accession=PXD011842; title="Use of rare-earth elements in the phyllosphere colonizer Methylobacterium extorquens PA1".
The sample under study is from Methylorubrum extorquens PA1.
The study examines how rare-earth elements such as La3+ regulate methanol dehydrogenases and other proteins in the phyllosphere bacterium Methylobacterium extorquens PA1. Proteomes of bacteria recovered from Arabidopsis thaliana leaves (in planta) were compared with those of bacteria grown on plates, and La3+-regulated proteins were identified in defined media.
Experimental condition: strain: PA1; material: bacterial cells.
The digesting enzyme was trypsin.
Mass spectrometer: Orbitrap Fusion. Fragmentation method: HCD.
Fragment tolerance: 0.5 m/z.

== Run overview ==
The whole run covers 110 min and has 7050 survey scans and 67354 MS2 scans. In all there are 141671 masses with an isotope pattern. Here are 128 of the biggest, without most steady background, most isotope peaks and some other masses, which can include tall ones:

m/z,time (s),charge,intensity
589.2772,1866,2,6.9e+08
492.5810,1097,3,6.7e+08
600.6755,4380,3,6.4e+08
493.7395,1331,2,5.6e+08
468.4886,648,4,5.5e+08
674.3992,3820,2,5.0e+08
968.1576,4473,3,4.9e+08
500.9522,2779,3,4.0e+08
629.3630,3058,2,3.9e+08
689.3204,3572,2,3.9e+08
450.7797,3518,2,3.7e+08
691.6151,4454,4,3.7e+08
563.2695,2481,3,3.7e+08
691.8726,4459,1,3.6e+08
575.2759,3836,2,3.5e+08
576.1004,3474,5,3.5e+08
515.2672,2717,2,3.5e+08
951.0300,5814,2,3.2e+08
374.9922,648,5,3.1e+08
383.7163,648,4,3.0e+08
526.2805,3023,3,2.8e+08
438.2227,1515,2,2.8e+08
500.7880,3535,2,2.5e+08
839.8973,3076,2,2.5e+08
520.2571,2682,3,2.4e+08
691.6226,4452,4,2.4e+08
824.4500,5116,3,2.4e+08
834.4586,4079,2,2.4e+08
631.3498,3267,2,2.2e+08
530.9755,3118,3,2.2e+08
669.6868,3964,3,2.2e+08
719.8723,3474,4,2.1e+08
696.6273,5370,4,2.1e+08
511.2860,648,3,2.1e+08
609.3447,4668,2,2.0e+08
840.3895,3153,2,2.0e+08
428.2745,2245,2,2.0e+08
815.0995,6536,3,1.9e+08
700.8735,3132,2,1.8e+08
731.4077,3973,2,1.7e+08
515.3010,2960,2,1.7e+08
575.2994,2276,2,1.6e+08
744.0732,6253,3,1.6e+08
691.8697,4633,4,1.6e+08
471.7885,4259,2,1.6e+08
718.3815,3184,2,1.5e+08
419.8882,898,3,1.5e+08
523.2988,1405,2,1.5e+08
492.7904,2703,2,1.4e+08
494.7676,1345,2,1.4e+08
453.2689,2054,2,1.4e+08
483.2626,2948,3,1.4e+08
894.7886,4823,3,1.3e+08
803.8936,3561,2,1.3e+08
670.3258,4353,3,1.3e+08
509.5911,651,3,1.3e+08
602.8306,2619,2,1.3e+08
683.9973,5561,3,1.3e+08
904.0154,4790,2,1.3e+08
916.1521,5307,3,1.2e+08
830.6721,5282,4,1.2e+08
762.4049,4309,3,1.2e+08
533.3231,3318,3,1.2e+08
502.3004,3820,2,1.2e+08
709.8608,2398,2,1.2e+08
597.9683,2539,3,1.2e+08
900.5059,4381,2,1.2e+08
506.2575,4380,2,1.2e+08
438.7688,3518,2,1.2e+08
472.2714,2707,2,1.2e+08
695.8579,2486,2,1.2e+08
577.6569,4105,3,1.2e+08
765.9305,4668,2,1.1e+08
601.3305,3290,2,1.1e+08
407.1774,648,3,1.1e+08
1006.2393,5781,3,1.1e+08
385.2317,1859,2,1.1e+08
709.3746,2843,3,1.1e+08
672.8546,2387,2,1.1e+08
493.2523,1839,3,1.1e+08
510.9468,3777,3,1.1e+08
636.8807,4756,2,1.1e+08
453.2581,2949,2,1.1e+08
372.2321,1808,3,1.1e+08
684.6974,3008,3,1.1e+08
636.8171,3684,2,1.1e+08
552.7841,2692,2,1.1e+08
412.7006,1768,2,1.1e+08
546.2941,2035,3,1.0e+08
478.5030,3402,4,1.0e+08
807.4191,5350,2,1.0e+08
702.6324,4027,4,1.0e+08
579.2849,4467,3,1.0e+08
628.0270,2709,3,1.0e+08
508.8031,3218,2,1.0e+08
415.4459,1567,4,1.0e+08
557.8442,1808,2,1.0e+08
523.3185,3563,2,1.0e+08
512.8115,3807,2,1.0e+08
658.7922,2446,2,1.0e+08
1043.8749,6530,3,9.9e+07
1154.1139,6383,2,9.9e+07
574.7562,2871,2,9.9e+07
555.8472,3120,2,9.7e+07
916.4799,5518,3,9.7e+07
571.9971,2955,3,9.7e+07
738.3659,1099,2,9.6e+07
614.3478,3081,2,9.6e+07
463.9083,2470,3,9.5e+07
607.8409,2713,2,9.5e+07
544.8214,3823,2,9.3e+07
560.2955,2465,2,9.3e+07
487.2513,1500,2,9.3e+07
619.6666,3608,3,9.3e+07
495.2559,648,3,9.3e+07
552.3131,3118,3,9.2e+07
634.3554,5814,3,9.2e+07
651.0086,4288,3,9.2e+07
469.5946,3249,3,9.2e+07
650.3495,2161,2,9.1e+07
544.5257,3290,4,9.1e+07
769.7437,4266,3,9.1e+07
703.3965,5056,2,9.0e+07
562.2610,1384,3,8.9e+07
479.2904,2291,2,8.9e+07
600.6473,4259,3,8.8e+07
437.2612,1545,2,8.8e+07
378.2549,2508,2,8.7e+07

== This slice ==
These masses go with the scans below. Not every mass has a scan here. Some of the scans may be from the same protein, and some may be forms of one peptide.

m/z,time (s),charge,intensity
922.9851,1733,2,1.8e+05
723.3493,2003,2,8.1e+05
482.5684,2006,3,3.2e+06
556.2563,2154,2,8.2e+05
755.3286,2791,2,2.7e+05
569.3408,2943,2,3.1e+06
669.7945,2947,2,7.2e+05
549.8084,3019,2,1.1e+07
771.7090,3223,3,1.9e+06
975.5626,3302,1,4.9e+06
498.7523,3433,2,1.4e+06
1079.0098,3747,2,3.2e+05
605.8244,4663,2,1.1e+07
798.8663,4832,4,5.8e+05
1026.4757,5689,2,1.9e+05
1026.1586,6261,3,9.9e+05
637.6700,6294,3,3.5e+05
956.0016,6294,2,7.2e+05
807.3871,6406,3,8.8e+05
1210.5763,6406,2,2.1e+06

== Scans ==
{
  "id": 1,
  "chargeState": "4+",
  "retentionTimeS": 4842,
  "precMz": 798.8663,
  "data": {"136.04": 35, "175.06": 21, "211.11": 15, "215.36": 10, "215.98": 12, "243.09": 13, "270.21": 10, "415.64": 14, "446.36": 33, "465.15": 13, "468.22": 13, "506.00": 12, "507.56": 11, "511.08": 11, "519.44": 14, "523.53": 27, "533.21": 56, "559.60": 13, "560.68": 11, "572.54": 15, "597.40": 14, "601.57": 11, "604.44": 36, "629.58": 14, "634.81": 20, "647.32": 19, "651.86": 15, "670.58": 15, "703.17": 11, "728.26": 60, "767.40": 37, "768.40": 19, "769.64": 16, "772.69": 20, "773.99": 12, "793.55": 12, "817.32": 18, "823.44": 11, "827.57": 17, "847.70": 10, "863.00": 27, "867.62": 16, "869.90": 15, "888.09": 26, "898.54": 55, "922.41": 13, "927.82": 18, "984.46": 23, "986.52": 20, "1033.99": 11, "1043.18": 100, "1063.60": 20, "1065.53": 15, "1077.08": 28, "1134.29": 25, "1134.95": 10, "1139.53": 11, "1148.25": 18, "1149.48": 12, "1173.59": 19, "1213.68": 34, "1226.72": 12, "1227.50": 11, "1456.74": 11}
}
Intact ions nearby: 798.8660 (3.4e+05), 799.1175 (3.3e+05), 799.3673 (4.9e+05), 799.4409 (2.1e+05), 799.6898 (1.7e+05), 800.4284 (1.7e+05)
Peptide matches:
1) RDTEMTLSEYLEAC(+57.02)RDNPLMYASAAER: very strong
Source protein: PrkA family serine protein kinase (BK022_07615, A0A1S1P685, Methylorubrum extorquens)
What each peak is: b17++ (1043.18); b18+++ (728.26); y5+ (533.21); y8+ (898.54); y7+ (767.40); y6+ (604.44); immonium Y (136.04); b20++ (1213.68); y4+ (446.36); y15++ (863.00); y17++ (984.46); b9+ (1063.60); y20++ (1173.59); y7+ M+1 (768.40); b19++ (1148.25); y16++ (927.82); y14++ (827.57); b11++ (670.58); y18++ (1065.53); b10+ (1226.72)

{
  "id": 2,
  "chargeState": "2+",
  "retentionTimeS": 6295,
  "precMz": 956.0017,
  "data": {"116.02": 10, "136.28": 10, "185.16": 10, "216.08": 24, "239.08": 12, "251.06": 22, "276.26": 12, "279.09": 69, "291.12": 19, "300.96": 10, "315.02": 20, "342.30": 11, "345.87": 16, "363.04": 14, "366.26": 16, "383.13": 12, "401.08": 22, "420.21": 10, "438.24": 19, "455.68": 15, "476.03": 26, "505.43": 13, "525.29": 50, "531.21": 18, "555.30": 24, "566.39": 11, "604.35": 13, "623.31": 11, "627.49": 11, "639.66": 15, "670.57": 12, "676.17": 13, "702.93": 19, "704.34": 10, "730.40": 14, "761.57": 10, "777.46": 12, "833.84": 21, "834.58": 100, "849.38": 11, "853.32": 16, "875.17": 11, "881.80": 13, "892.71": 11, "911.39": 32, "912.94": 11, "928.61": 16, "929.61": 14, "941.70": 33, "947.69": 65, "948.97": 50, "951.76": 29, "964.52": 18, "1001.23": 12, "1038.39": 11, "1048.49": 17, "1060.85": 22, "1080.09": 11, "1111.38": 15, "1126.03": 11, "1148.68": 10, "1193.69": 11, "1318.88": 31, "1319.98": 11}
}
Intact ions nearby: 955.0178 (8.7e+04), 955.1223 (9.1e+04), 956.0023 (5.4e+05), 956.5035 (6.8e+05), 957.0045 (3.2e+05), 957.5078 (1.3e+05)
Peptide matches:
1) MFSQVEELLPVISFGSK: very strong
Source protein: PrkA family serine protein kinase (BK022_07615, A0A1S1P685, Methylorubrum extorquens)
What each peak is: y8+ (834.58); b2+ (279.09); y9+ (947.69); y5+ (525.29); y12+ (1318.88); y10+ (1060.85); a2+ (251.06); y4+ (438.24); y3+ (291.12); y10++ (531.21); b8+ (964.52); b3+ (366.26); y12+ M+1 (1319.98); b6-H2O+ (704.34); y4-H2O+ (420.21)

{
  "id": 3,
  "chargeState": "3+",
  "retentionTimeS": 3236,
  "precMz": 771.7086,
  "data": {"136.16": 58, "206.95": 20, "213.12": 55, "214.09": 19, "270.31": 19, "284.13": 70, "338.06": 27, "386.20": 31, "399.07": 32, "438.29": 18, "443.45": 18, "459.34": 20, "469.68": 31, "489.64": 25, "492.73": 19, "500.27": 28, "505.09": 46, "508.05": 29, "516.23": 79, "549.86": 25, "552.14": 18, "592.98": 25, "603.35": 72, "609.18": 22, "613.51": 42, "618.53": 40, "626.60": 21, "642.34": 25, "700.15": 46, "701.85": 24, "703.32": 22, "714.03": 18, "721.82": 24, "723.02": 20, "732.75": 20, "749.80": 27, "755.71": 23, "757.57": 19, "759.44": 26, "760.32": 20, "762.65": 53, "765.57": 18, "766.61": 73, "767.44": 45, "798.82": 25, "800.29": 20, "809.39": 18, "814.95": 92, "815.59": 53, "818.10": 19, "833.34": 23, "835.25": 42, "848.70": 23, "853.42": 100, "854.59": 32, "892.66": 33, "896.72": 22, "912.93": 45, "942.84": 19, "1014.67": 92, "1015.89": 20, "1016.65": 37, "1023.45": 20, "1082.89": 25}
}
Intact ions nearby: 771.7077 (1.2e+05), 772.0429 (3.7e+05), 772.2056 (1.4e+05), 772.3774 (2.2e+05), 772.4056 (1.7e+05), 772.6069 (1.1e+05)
Peptide matches:
1) RLETLSQADPDAYSYSGGLNR: very strong
Source protein: PrkA family serine protein kinase (BK022_07615, A0A1S1P685, Methylorubrum extorquens)
What each peak is: y8+ (853.42); b9+ (1014.67); y5+ (516.23); y7+ (766.61); y6+ (603.35); immonium Y (136.16); y7+ M+1 (767.44); b5+ (613.51); y9+ (1016.65); b3+ (399.07); y8+ M+1 (854.59); b9++ (508.05); b4+ (500.27); y11-H2O++ (592.98); y4+ (459.34); b2+ (270.31)

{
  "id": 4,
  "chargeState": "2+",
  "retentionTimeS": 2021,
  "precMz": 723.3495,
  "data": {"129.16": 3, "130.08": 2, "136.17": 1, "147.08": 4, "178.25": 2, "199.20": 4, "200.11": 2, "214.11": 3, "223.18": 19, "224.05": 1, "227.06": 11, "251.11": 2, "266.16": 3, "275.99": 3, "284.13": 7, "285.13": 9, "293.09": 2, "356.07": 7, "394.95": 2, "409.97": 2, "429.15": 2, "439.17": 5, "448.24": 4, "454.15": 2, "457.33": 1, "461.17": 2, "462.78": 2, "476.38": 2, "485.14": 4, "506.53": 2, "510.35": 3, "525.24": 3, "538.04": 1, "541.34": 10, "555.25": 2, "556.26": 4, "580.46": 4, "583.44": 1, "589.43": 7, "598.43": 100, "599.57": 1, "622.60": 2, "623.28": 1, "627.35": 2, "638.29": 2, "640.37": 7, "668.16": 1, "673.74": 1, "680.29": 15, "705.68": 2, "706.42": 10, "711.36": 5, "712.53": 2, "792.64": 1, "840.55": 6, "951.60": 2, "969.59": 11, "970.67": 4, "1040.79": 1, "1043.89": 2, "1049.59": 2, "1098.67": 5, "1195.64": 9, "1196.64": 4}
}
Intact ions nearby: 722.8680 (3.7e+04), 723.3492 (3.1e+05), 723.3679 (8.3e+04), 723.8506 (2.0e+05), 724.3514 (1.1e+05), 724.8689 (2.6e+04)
Peptide matches:
1) SYPEEEAVSGIHK: very strong
Source protein: Uncharacterized protein (Mchl_4870, B7KSG7, Methylorubrum extorquens)
What each peak is: y11++ (598.43); a2+ (223.18); y12++ (680.29); y9+ (969.59); y5+ (541.34); y11+ (1195.64); y6+ (640.37); y2+ (284.13); y8+ (840.55); y10+ (1098.67); y7+ (711.36); y11+ M+1 (1196.64); y1+ (147.08); y9+ M+1 (970.67); y2-H2O+ (266.16); y1-H2O+ (129.16); y4+ (454.15); b2+ (251.11); y7+ M+1 (712.53)

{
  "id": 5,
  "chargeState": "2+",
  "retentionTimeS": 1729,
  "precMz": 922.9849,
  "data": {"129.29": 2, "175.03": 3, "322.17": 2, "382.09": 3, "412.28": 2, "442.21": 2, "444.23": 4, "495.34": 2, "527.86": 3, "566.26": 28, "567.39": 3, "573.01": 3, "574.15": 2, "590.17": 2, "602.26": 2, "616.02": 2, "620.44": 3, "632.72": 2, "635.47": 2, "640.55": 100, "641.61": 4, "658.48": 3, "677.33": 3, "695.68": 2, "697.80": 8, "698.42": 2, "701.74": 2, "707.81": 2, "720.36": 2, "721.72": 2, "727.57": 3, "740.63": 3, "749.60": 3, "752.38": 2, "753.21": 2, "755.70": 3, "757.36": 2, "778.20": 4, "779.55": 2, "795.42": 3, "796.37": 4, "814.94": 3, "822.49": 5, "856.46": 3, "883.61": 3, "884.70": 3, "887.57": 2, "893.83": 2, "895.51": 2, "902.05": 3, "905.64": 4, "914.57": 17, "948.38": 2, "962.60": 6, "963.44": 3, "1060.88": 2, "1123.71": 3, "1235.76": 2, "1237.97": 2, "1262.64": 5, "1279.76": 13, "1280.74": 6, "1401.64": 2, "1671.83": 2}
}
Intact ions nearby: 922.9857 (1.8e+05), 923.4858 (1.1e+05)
Peptide matches:
1) ALHEDPAVESPVRPATR: very strong
Source protein: Uncharacterized protein (Mchl_4870, B7KSG7, Methylorubrum extorquens)
What each peak is: y12++ (640.55); b5+ (566.26); y12+ (1279.76); y13++ (697.80); b9+ (962.60); y12+ M+1 (1280.74); y12-NH3+ (1262.64); y7+ (796.37); y4+ (444.23); y8+ (883.61); b5+ M+1 (567.39); y1+ (175.03); b9+ M+1 (963.44); b13+ (1401.64); a6+ (635.47); y7-NH3+ (779.55); y8++ (442.21); b3+ (322.17)

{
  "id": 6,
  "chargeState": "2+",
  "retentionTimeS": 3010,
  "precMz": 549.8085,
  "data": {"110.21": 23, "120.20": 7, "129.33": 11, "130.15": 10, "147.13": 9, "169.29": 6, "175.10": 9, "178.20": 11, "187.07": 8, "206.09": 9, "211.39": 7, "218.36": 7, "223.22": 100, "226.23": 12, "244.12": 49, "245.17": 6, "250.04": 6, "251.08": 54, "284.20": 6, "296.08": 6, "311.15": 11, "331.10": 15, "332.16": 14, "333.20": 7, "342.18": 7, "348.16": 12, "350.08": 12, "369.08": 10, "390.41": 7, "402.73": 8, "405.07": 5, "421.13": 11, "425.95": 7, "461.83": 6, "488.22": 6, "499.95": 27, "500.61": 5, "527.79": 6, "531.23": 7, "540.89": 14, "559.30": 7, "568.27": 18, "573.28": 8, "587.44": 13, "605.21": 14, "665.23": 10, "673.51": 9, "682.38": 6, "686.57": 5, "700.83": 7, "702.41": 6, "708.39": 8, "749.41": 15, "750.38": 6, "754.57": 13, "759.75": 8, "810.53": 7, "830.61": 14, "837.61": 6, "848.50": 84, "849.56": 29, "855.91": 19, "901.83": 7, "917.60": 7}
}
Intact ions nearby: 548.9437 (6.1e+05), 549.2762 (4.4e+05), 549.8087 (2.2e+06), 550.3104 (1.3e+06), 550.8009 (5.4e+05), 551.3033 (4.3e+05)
Peptide matches:
1) HIVAFWTPK: very strong
Source protein: Uncharacterized protein (Mchl_4870, B7KSG7, Methylorubrum extorquens)
What each peak is: a2+ (223.22); y7+ (848.50); b2+ (251.08); y2+ (244.12); y7+ M+1 (849.56); b5+ (568.27); y6+ (749.41); parent-H2O++ (540.89); y2-H2O+ (226.23); b3+ (350.08); b4+ (421.13); y1+ (147.13); immonium F (120.20); y4+ (531.23); y6+ M+1 (750.38)

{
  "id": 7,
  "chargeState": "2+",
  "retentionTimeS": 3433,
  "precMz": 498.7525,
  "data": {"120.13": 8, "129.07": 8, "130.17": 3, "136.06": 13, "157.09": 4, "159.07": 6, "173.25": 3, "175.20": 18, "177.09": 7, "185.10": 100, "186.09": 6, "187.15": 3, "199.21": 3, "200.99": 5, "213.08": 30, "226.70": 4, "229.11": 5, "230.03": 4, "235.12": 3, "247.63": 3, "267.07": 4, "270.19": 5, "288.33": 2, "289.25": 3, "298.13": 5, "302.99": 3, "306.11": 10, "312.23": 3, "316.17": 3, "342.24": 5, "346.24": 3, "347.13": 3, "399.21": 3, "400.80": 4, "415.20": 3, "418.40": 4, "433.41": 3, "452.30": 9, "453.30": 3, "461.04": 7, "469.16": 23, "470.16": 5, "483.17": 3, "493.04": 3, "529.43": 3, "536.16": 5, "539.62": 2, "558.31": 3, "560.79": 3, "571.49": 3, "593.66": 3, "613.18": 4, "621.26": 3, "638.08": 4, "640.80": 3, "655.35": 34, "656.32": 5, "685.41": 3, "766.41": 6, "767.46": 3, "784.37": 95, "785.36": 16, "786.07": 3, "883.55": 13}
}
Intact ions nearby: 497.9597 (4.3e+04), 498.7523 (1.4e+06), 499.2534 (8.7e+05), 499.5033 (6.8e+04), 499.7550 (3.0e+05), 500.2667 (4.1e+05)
Peptide matches:
1) LVEWYMR: very strong
Source protein: PrkA family serine protein kinase (BK022_07615, A0A1S1P685, Methylorubrum extorquens)
What each peak is: a2+ (185.10); y5+ (784.37); y4+ (655.35); b2+ (213.08); y3+ (469.16); y1+ (175.20); y5+ M+1 (785.36); y6+ (883.55); immonium Y (136.06); y2+ (306.11); y3-NH3+ (452.30); immonium W (159.07); y5-H2O+ (766.41); y3+ M+1 (470.16); b3+ (342.24); y4+ M+1 (656.32); y1-H2O+ (157.09); y2-NH3+ (289.25); y3-NH3+ M+1 (453.30)

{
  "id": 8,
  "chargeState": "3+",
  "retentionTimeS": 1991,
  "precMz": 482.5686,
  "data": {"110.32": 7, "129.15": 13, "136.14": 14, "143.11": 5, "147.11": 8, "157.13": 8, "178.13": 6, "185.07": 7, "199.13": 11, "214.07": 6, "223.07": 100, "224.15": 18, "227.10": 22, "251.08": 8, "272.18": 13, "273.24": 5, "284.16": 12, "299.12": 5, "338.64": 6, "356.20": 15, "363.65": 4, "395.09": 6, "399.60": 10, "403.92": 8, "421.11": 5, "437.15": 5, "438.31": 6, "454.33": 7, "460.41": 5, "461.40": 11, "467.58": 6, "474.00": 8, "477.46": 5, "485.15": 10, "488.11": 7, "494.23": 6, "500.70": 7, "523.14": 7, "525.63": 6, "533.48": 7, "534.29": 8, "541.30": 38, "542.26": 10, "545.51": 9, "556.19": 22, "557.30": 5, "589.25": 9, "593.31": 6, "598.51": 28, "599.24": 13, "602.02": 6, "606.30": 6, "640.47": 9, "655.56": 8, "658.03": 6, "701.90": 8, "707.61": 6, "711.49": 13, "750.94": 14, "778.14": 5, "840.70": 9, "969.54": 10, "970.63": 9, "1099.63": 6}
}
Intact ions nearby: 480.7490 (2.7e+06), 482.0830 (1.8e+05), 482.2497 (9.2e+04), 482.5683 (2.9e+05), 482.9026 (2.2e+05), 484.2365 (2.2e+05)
Same neutral mass as scan 4, in a different charge state and at about the same time. Shared peaks include scan 4's y1+, y2+, y4+, y5+, y6+, y7+, y9+ and y11++.
Peptide matches:
1) SYPEEEAVSGIHK: very strong
Source protein: Uncharacterized protein (Mchl_4870, B7KSG7, Methylorubrum extorquens)
What each peak is: a2+ (223.07); y5+ (541.30); y11++ (598.51); y7++ (356.20); immonium Y (136.14); y1-H2O+ (129.15); y7+ (711.49); y2+ (284.16); y3++ (199.13); y11+++ (399.60); y9+ (969.54); y9++ (485.15); y5+ M+1 (542.26); y6+ (640.47); b5-NH3+ or y11-H2O++ (589.25); b7++ (403.92); y1+ (147.11); b2+ (251.08); y4+ (454.33); b5+ (606.30)

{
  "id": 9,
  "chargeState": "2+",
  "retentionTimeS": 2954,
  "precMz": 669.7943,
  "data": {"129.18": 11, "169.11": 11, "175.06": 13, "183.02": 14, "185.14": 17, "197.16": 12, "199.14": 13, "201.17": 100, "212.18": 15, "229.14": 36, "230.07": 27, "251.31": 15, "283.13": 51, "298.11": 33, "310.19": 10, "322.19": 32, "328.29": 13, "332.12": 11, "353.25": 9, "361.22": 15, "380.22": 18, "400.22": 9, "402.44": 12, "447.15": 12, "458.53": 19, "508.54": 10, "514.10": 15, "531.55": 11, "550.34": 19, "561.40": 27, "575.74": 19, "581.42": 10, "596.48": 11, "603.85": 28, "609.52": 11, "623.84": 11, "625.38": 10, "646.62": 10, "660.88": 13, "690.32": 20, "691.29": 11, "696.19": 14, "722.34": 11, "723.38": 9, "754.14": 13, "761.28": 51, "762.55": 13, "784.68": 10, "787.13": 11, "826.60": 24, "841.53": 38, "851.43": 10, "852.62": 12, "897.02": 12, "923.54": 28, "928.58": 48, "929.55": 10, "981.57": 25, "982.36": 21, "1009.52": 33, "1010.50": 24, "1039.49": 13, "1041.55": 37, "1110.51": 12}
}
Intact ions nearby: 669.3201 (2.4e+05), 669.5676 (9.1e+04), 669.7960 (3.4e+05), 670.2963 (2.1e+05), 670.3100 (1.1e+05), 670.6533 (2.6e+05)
Peptide matches:
1) DLEGYAEEAGER: very strong
Source protein: Uncharacterized protein (Mchl_4870, B7KSG7, Methylorubrum extorquens)
What each peak is: a2+ (201.17); y7+ (761.28); b2+ (229.14); y5+ (561.40); y9+ (981.57); y6+ (690.32); a5+ (550.34); y3+ (361.22); y1+ (175.06); parent-H2O++ (660.88); y10+ (1110.51); y6+ M+1 (691.29)

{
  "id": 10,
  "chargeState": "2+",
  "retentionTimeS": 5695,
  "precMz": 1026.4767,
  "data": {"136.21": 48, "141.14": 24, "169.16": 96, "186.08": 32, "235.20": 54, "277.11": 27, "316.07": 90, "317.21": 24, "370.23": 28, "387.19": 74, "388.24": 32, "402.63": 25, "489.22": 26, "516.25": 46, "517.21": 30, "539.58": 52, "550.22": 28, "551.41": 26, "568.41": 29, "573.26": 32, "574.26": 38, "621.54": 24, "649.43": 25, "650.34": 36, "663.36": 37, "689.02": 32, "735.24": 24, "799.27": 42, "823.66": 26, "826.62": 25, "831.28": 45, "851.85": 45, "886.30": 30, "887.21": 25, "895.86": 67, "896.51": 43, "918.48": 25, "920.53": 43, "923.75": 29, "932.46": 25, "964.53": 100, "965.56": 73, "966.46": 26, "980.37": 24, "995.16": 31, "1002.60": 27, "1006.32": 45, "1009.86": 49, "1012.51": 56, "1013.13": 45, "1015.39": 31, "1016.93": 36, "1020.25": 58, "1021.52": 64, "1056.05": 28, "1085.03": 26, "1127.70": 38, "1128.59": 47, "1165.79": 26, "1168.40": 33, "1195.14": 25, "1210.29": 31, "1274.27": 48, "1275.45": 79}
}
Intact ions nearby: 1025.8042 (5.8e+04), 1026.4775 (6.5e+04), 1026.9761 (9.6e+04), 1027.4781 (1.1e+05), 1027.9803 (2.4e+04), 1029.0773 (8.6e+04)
Peptide matches:
1) VYPAFAEFYGMEETIER: strong
Source protein: PrkA family serine protein kinase (BK022_07615, A0A1S1P685, Methylorubrum extorquens)
What each peak is: y8+ (964.53); y8+ M+1 (965.56); a2+ (235.20); immonium Y (136.21); y9+ (1127.70); a5+ (550.22); b6+ (649.43); a6+ (621.54)

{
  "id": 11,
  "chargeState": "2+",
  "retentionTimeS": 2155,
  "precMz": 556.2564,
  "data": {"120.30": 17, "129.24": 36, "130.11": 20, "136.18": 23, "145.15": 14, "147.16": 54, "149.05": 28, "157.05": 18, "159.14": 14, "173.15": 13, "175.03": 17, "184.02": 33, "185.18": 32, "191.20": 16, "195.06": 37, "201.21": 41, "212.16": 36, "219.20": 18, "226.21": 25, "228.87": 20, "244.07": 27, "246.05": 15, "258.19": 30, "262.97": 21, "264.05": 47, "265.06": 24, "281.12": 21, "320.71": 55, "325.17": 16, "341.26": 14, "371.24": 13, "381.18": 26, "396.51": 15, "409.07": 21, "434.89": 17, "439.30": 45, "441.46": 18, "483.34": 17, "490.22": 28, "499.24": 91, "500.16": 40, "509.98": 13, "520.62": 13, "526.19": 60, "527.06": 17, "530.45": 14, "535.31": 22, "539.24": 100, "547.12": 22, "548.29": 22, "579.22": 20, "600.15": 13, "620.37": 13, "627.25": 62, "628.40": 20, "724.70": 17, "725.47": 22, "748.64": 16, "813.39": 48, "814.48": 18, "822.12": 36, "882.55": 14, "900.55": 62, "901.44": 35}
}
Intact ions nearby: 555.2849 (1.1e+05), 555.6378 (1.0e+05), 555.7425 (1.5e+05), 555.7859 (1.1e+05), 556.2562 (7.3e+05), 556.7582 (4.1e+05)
Peptide matches:
1) NPSWTSYEK: very strong
Source protein: PrkA family serine protein kinase (BK022_07615, A0A1S1P685, Methylorubrum extorquens)
What each peak is: y8++ (499.24); y5+ (627.25); y7+ (900.55); y4+ (526.19); y1+ (147.16); y6+ (813.39); y3+ (439.30); b2-NH3+ (195.06); b2+ (212.16); y1-H2O+ (129.24); y7+ M+1 (901.44); a2+ (184.02); immonium Y (136.18); b3-H2O+ (281.12); y5+ M+1 (628.40); y6+ M+1 (814.48); y4+ M+1 (527.06); immonium W (159.14)

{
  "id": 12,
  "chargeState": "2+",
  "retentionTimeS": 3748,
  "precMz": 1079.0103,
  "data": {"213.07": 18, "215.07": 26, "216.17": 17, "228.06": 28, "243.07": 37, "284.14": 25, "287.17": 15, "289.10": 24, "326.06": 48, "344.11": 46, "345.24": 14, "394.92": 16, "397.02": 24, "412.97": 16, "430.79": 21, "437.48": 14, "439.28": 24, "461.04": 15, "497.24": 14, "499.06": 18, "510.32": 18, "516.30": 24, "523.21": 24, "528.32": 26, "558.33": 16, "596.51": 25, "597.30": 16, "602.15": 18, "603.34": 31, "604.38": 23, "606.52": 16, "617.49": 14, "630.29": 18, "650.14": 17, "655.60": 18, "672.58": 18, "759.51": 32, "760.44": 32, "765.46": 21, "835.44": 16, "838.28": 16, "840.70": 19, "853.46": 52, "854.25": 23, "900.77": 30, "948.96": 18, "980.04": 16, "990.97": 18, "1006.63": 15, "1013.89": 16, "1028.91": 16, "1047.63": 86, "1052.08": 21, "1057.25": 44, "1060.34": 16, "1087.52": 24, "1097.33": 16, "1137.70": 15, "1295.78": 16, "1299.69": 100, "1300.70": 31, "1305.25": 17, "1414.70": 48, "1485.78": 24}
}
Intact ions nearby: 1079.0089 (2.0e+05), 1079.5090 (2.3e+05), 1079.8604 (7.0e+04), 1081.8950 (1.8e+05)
Against scan 3, this peptide measures about 156.10 Da lighter. Recurring here: scan 3's y5+, y6+ and y8+. Moved by the same mass: that scan's b3+ to 243.07 (b2+ here), b4+ to 344.11 (b3+ here).
Peptide matches:
1) LETLSQADPDAYSYSGGLNR: very strong
Source protein: PrkA family serine protein kinase (BK022_07615, A0A1S1P685, Methylorubrum extorquens)
What each peak is: y12+ (1299.69); y8+ (853.46); b3-H2O+ (326.06); y13+ (1414.70); b3+ (344.11); b2+ (243.07); y12+ M+1 (1300.70); y6+ (603.34); a2+ (215.07); y10+ (1087.52); y2+ (289.10); y5+ (516.30); b4-H2O+ (439.28); y14+ (1485.78); b6+ (672.58); y8-H2O+ (835.44)

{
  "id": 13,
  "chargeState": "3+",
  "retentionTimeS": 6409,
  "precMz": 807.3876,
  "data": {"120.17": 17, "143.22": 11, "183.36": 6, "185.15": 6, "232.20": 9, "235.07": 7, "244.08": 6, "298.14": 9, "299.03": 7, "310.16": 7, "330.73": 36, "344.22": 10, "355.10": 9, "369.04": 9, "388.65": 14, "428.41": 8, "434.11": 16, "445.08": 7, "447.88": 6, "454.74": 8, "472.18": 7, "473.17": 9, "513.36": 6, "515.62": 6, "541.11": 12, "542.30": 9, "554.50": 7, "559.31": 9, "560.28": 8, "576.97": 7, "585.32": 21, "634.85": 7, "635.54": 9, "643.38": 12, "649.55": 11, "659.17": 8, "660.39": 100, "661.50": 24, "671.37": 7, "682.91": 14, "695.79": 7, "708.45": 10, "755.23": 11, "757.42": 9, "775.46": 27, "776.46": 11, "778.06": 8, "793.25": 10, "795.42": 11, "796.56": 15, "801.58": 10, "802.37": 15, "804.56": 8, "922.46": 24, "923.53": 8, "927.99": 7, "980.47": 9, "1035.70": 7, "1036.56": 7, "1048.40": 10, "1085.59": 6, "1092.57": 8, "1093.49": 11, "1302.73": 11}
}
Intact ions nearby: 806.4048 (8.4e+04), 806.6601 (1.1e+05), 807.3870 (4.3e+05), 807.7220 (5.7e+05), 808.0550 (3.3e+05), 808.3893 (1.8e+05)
Peptide matches:
1) AGDEVSPVFESPLGLFDPEAMGR: very strong
Source protein: PrkA family serine protein kinase (BK022_07615, A0A1S1P685, Methylorubrum extorquens)
What each peak is: y6+ (660.39); y6++ (330.73); y7+ (775.46); y8+ (922.46); y6+ M+1 (661.50); immonium F (120.17); y7+ M+1 (776.46); y12+ (1302.73); parent-H2O+++ (801.58); b6+ (559.31); y2+ (232.20); b4-H2O+ (355.10); y7-H2O+ (757.42); y8+ M+1 (923.53); y10+ (1092.57); b5+ (472.18); y9+ (1035.70); b3+ (244.08)

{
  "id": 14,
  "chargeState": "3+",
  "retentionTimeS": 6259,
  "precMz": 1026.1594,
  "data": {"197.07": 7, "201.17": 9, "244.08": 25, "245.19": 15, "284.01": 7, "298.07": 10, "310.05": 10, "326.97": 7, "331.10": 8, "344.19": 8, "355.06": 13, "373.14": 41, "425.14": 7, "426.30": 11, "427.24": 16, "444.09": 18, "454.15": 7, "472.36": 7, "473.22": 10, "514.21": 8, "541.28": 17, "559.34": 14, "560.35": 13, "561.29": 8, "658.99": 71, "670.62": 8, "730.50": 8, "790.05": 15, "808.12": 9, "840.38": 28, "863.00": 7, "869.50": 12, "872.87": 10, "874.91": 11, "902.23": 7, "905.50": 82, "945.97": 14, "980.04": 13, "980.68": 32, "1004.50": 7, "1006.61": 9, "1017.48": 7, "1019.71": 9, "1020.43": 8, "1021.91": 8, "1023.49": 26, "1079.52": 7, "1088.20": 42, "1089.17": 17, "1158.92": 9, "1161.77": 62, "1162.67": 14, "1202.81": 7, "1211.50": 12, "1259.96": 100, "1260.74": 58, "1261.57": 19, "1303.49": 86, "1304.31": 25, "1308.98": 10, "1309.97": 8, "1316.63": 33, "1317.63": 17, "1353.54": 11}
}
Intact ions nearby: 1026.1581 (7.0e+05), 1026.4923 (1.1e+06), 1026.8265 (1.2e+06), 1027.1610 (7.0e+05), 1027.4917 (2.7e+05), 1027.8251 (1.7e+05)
Compared with scan 13, the neutral mass is about 656.32 Da heavier. Shared peaks include that scan's b3+, b5+ and b6+. Shifted by that mass, divided by the ion's charge: that scan's y6+ to 1316.63 (y11+ here), y6++ to 658.99 (y11++ here).
Peptide matches:
1) AGDEVSPVFESPLGLFDPEAMGREIEER: strong
Source protein: PrkA family serine protein kinase (BK022_07615, A0A1S1P685, Methylorubrum extorquens)
What each peak is: y22++ (1259.96); y23++ (1303.49); y11++ (658.99); y20++ (1161.77); y19++ (1088.20); b4+ (373.14); y11+ (1316.63); y22+++ (840.38); y18++ (1023.49); b3+ (244.08); b6-H2O+ (541.28); y11+ M+1 (1317.63); y13++ (790.05); b6+ (559.34); b4-H2O+ (355.06); y17++ (980.04); y21++ (1211.50); y15++ (874.91); y21+++ (808.12); y8+ (1019.71); b5-H2O+ (454.15); b5+ (472.36)

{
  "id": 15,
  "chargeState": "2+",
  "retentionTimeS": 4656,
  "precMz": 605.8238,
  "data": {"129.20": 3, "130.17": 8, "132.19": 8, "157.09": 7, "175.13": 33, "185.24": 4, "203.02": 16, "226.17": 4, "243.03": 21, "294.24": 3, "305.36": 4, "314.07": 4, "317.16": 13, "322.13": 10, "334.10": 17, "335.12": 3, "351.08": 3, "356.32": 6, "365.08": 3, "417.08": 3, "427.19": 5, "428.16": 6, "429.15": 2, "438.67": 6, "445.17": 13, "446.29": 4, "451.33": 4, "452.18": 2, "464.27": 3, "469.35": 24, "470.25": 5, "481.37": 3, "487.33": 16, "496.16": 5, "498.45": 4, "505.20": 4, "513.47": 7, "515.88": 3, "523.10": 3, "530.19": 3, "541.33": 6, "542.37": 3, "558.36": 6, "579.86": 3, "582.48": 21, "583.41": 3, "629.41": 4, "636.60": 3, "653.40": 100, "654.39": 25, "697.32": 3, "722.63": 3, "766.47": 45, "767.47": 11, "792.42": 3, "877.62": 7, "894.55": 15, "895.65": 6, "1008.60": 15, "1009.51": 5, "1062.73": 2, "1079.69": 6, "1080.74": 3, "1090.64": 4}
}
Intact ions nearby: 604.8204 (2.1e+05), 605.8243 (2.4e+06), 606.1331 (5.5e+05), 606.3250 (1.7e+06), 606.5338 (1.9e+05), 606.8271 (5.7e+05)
Peptide matches:
1) MANQIALFFR: very strong
Source protein: Uncharacterized protein (Mchl_4870, B7KSG7, Methylorubrum extorquens)
What each peak is: y5+ (653.40); y6+ (766.47); y1+ or a2+ (175.13); y5+ M+1 (654.39); y3+ (469.35); y4+ (582.48); b2+ (203.02); y7+ (894.55); y8+ (1008.60); b3+ (317.16); b4+ (445.17); y6+ M+1 (767.47); y2+ (322.13); y1-H2O+ (157.09); b5+ (558.36); b5-NH3+ (541.33); y7+ M+1 (895.65); y9+ (1079.69); b4-NH3+ (428.16); b4-H2O+ (427.19); y8+ M+1 (1009.51); y3+ M+1 (470.25); b4+ M+1 (446.29); b6+ (629.41); b2-H2O+ (185.24); y3-H2O+ (451.33); y4+ M+1 (583.41); b5-NH3+ M+1 (542.37); y9+ M+1 (1080.74)

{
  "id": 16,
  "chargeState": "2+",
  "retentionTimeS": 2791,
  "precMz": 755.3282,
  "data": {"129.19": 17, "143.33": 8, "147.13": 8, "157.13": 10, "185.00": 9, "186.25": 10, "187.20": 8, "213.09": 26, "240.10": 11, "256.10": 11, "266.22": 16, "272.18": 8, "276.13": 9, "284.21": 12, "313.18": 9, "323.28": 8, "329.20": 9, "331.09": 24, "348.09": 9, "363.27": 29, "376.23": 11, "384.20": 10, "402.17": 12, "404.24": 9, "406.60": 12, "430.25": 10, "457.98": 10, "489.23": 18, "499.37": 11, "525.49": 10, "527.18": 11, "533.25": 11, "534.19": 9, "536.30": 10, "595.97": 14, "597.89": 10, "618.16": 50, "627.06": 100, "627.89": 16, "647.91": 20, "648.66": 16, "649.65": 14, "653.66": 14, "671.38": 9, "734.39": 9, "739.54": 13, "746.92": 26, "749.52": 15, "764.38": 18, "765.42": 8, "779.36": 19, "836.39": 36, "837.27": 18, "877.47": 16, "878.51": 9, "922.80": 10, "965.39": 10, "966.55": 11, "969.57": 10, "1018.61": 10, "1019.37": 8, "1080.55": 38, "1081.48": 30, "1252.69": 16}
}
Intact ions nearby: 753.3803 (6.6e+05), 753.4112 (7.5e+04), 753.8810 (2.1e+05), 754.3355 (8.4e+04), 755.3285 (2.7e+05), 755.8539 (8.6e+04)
Peptide matches:
1) DTGGVDEGMDGISTR: very strong
Source protein: PrkA family serine protein kinase (BK022_07615, A0A1S1P685, Methylorubrum extorquens)
What each peak is: y10+ (1080.55); y8+ (836.39); y10+ M+1 (1081.48); y3+ (363.27); b4+ (331.09); y7+ (779.36); y8+ M+1 (837.27); a5+ (402.17); b6-H2O+ (527.18); b3-H2O+ (256.10); y5+ (533.25); y9+ (965.39); y1-H2O+ (157.13); b5+ (430.25); b4-H2O+ (313.18); y2+ (276.13)

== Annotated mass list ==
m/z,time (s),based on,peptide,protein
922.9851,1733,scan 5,ALHEDPAVESPVRPATR,Uncharacterized protein (B7KSG7)
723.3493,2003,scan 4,SYPEEEAVSGIHK,Uncharacterized protein (B7KSG7)
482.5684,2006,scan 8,SYPEEEAVSGIHK,Uncharacterized protein (B7KSG7)
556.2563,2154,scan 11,NPSWTSYEK,PrkA family serine protein kinase (A0A1S1P685)
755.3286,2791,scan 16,DTGGVDEGMDGISTR,PrkA family serine protein kinase (A0A1S1P685)
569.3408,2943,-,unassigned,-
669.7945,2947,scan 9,DLEGYAEEAGER,Uncharacterized protein (B7KSG7)
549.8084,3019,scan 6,HIVAFWTPK,Uncharacterized protein (B7KSG7)
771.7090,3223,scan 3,RLETLSQADPDAYSYSGGLNR,PrkA family serine protein kinase (A0A1S1P685)
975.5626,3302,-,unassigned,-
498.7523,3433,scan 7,LVEWYMR,PrkA family serine protein kinase (A0A1S1P685)
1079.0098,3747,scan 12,LETLSQADPDAYSYSGGLNR,PrkA family serine protein kinase (A0A1S1P685)
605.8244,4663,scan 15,MANQIALFFR,Uncharacterized protein (B7KSG7)
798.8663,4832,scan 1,RDTEMTLSEYLEAC(+57.02)RDNPLMYASAAER,PrkA family serine protein kinase (A0A1S1P685)
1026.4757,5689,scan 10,VYPAFAEFYGMEETIER,PrkA family serine protein kinase (A0A1S1P685)
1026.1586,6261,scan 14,AGDEVSPVFESPLGLFDPEAMGREIEER,PrkA family serine protein kinase (A0A1S1P685)
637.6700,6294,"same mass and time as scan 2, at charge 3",MFSQVEELLPVISFGSK,PrkA family serine protein kinase (A0A1S1P685)
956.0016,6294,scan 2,MFSQVEELLPVISFGSK,PrkA family serine protein kinase (A0A1S1P685)
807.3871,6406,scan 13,AGDEVSPVFESPLGLFDPEAMGR,PrkA family serine protein kinase (A0A1S1P685)
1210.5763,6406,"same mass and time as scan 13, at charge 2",AGDEVSPVFESPLGLFDPEAMGR,PrkA family serine protein kinase (A0A1S1P685)

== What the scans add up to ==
- Scans 1, 2, 3, 7, 10, 11, 12, 13, 14 and 16: 10 peptides of PrkA family serine protein kinase (BK022_07615, A0A1S1P685, Methylorubrum extorquens). These scans cover residues 21-47, 77-93, 143-170, 239-259, 414-428, 577-585, 594-610 and 639-645 of its 650 residues.
- Scans 4, 5, 6, 8, 9 and 15: 5 peptides of Uncharacterized protein (Mchl_4870, B7KSG7, Methylorubrum extorquens). These scans cover residues 13-44, 48-59 and 67-83 of its 96 residues.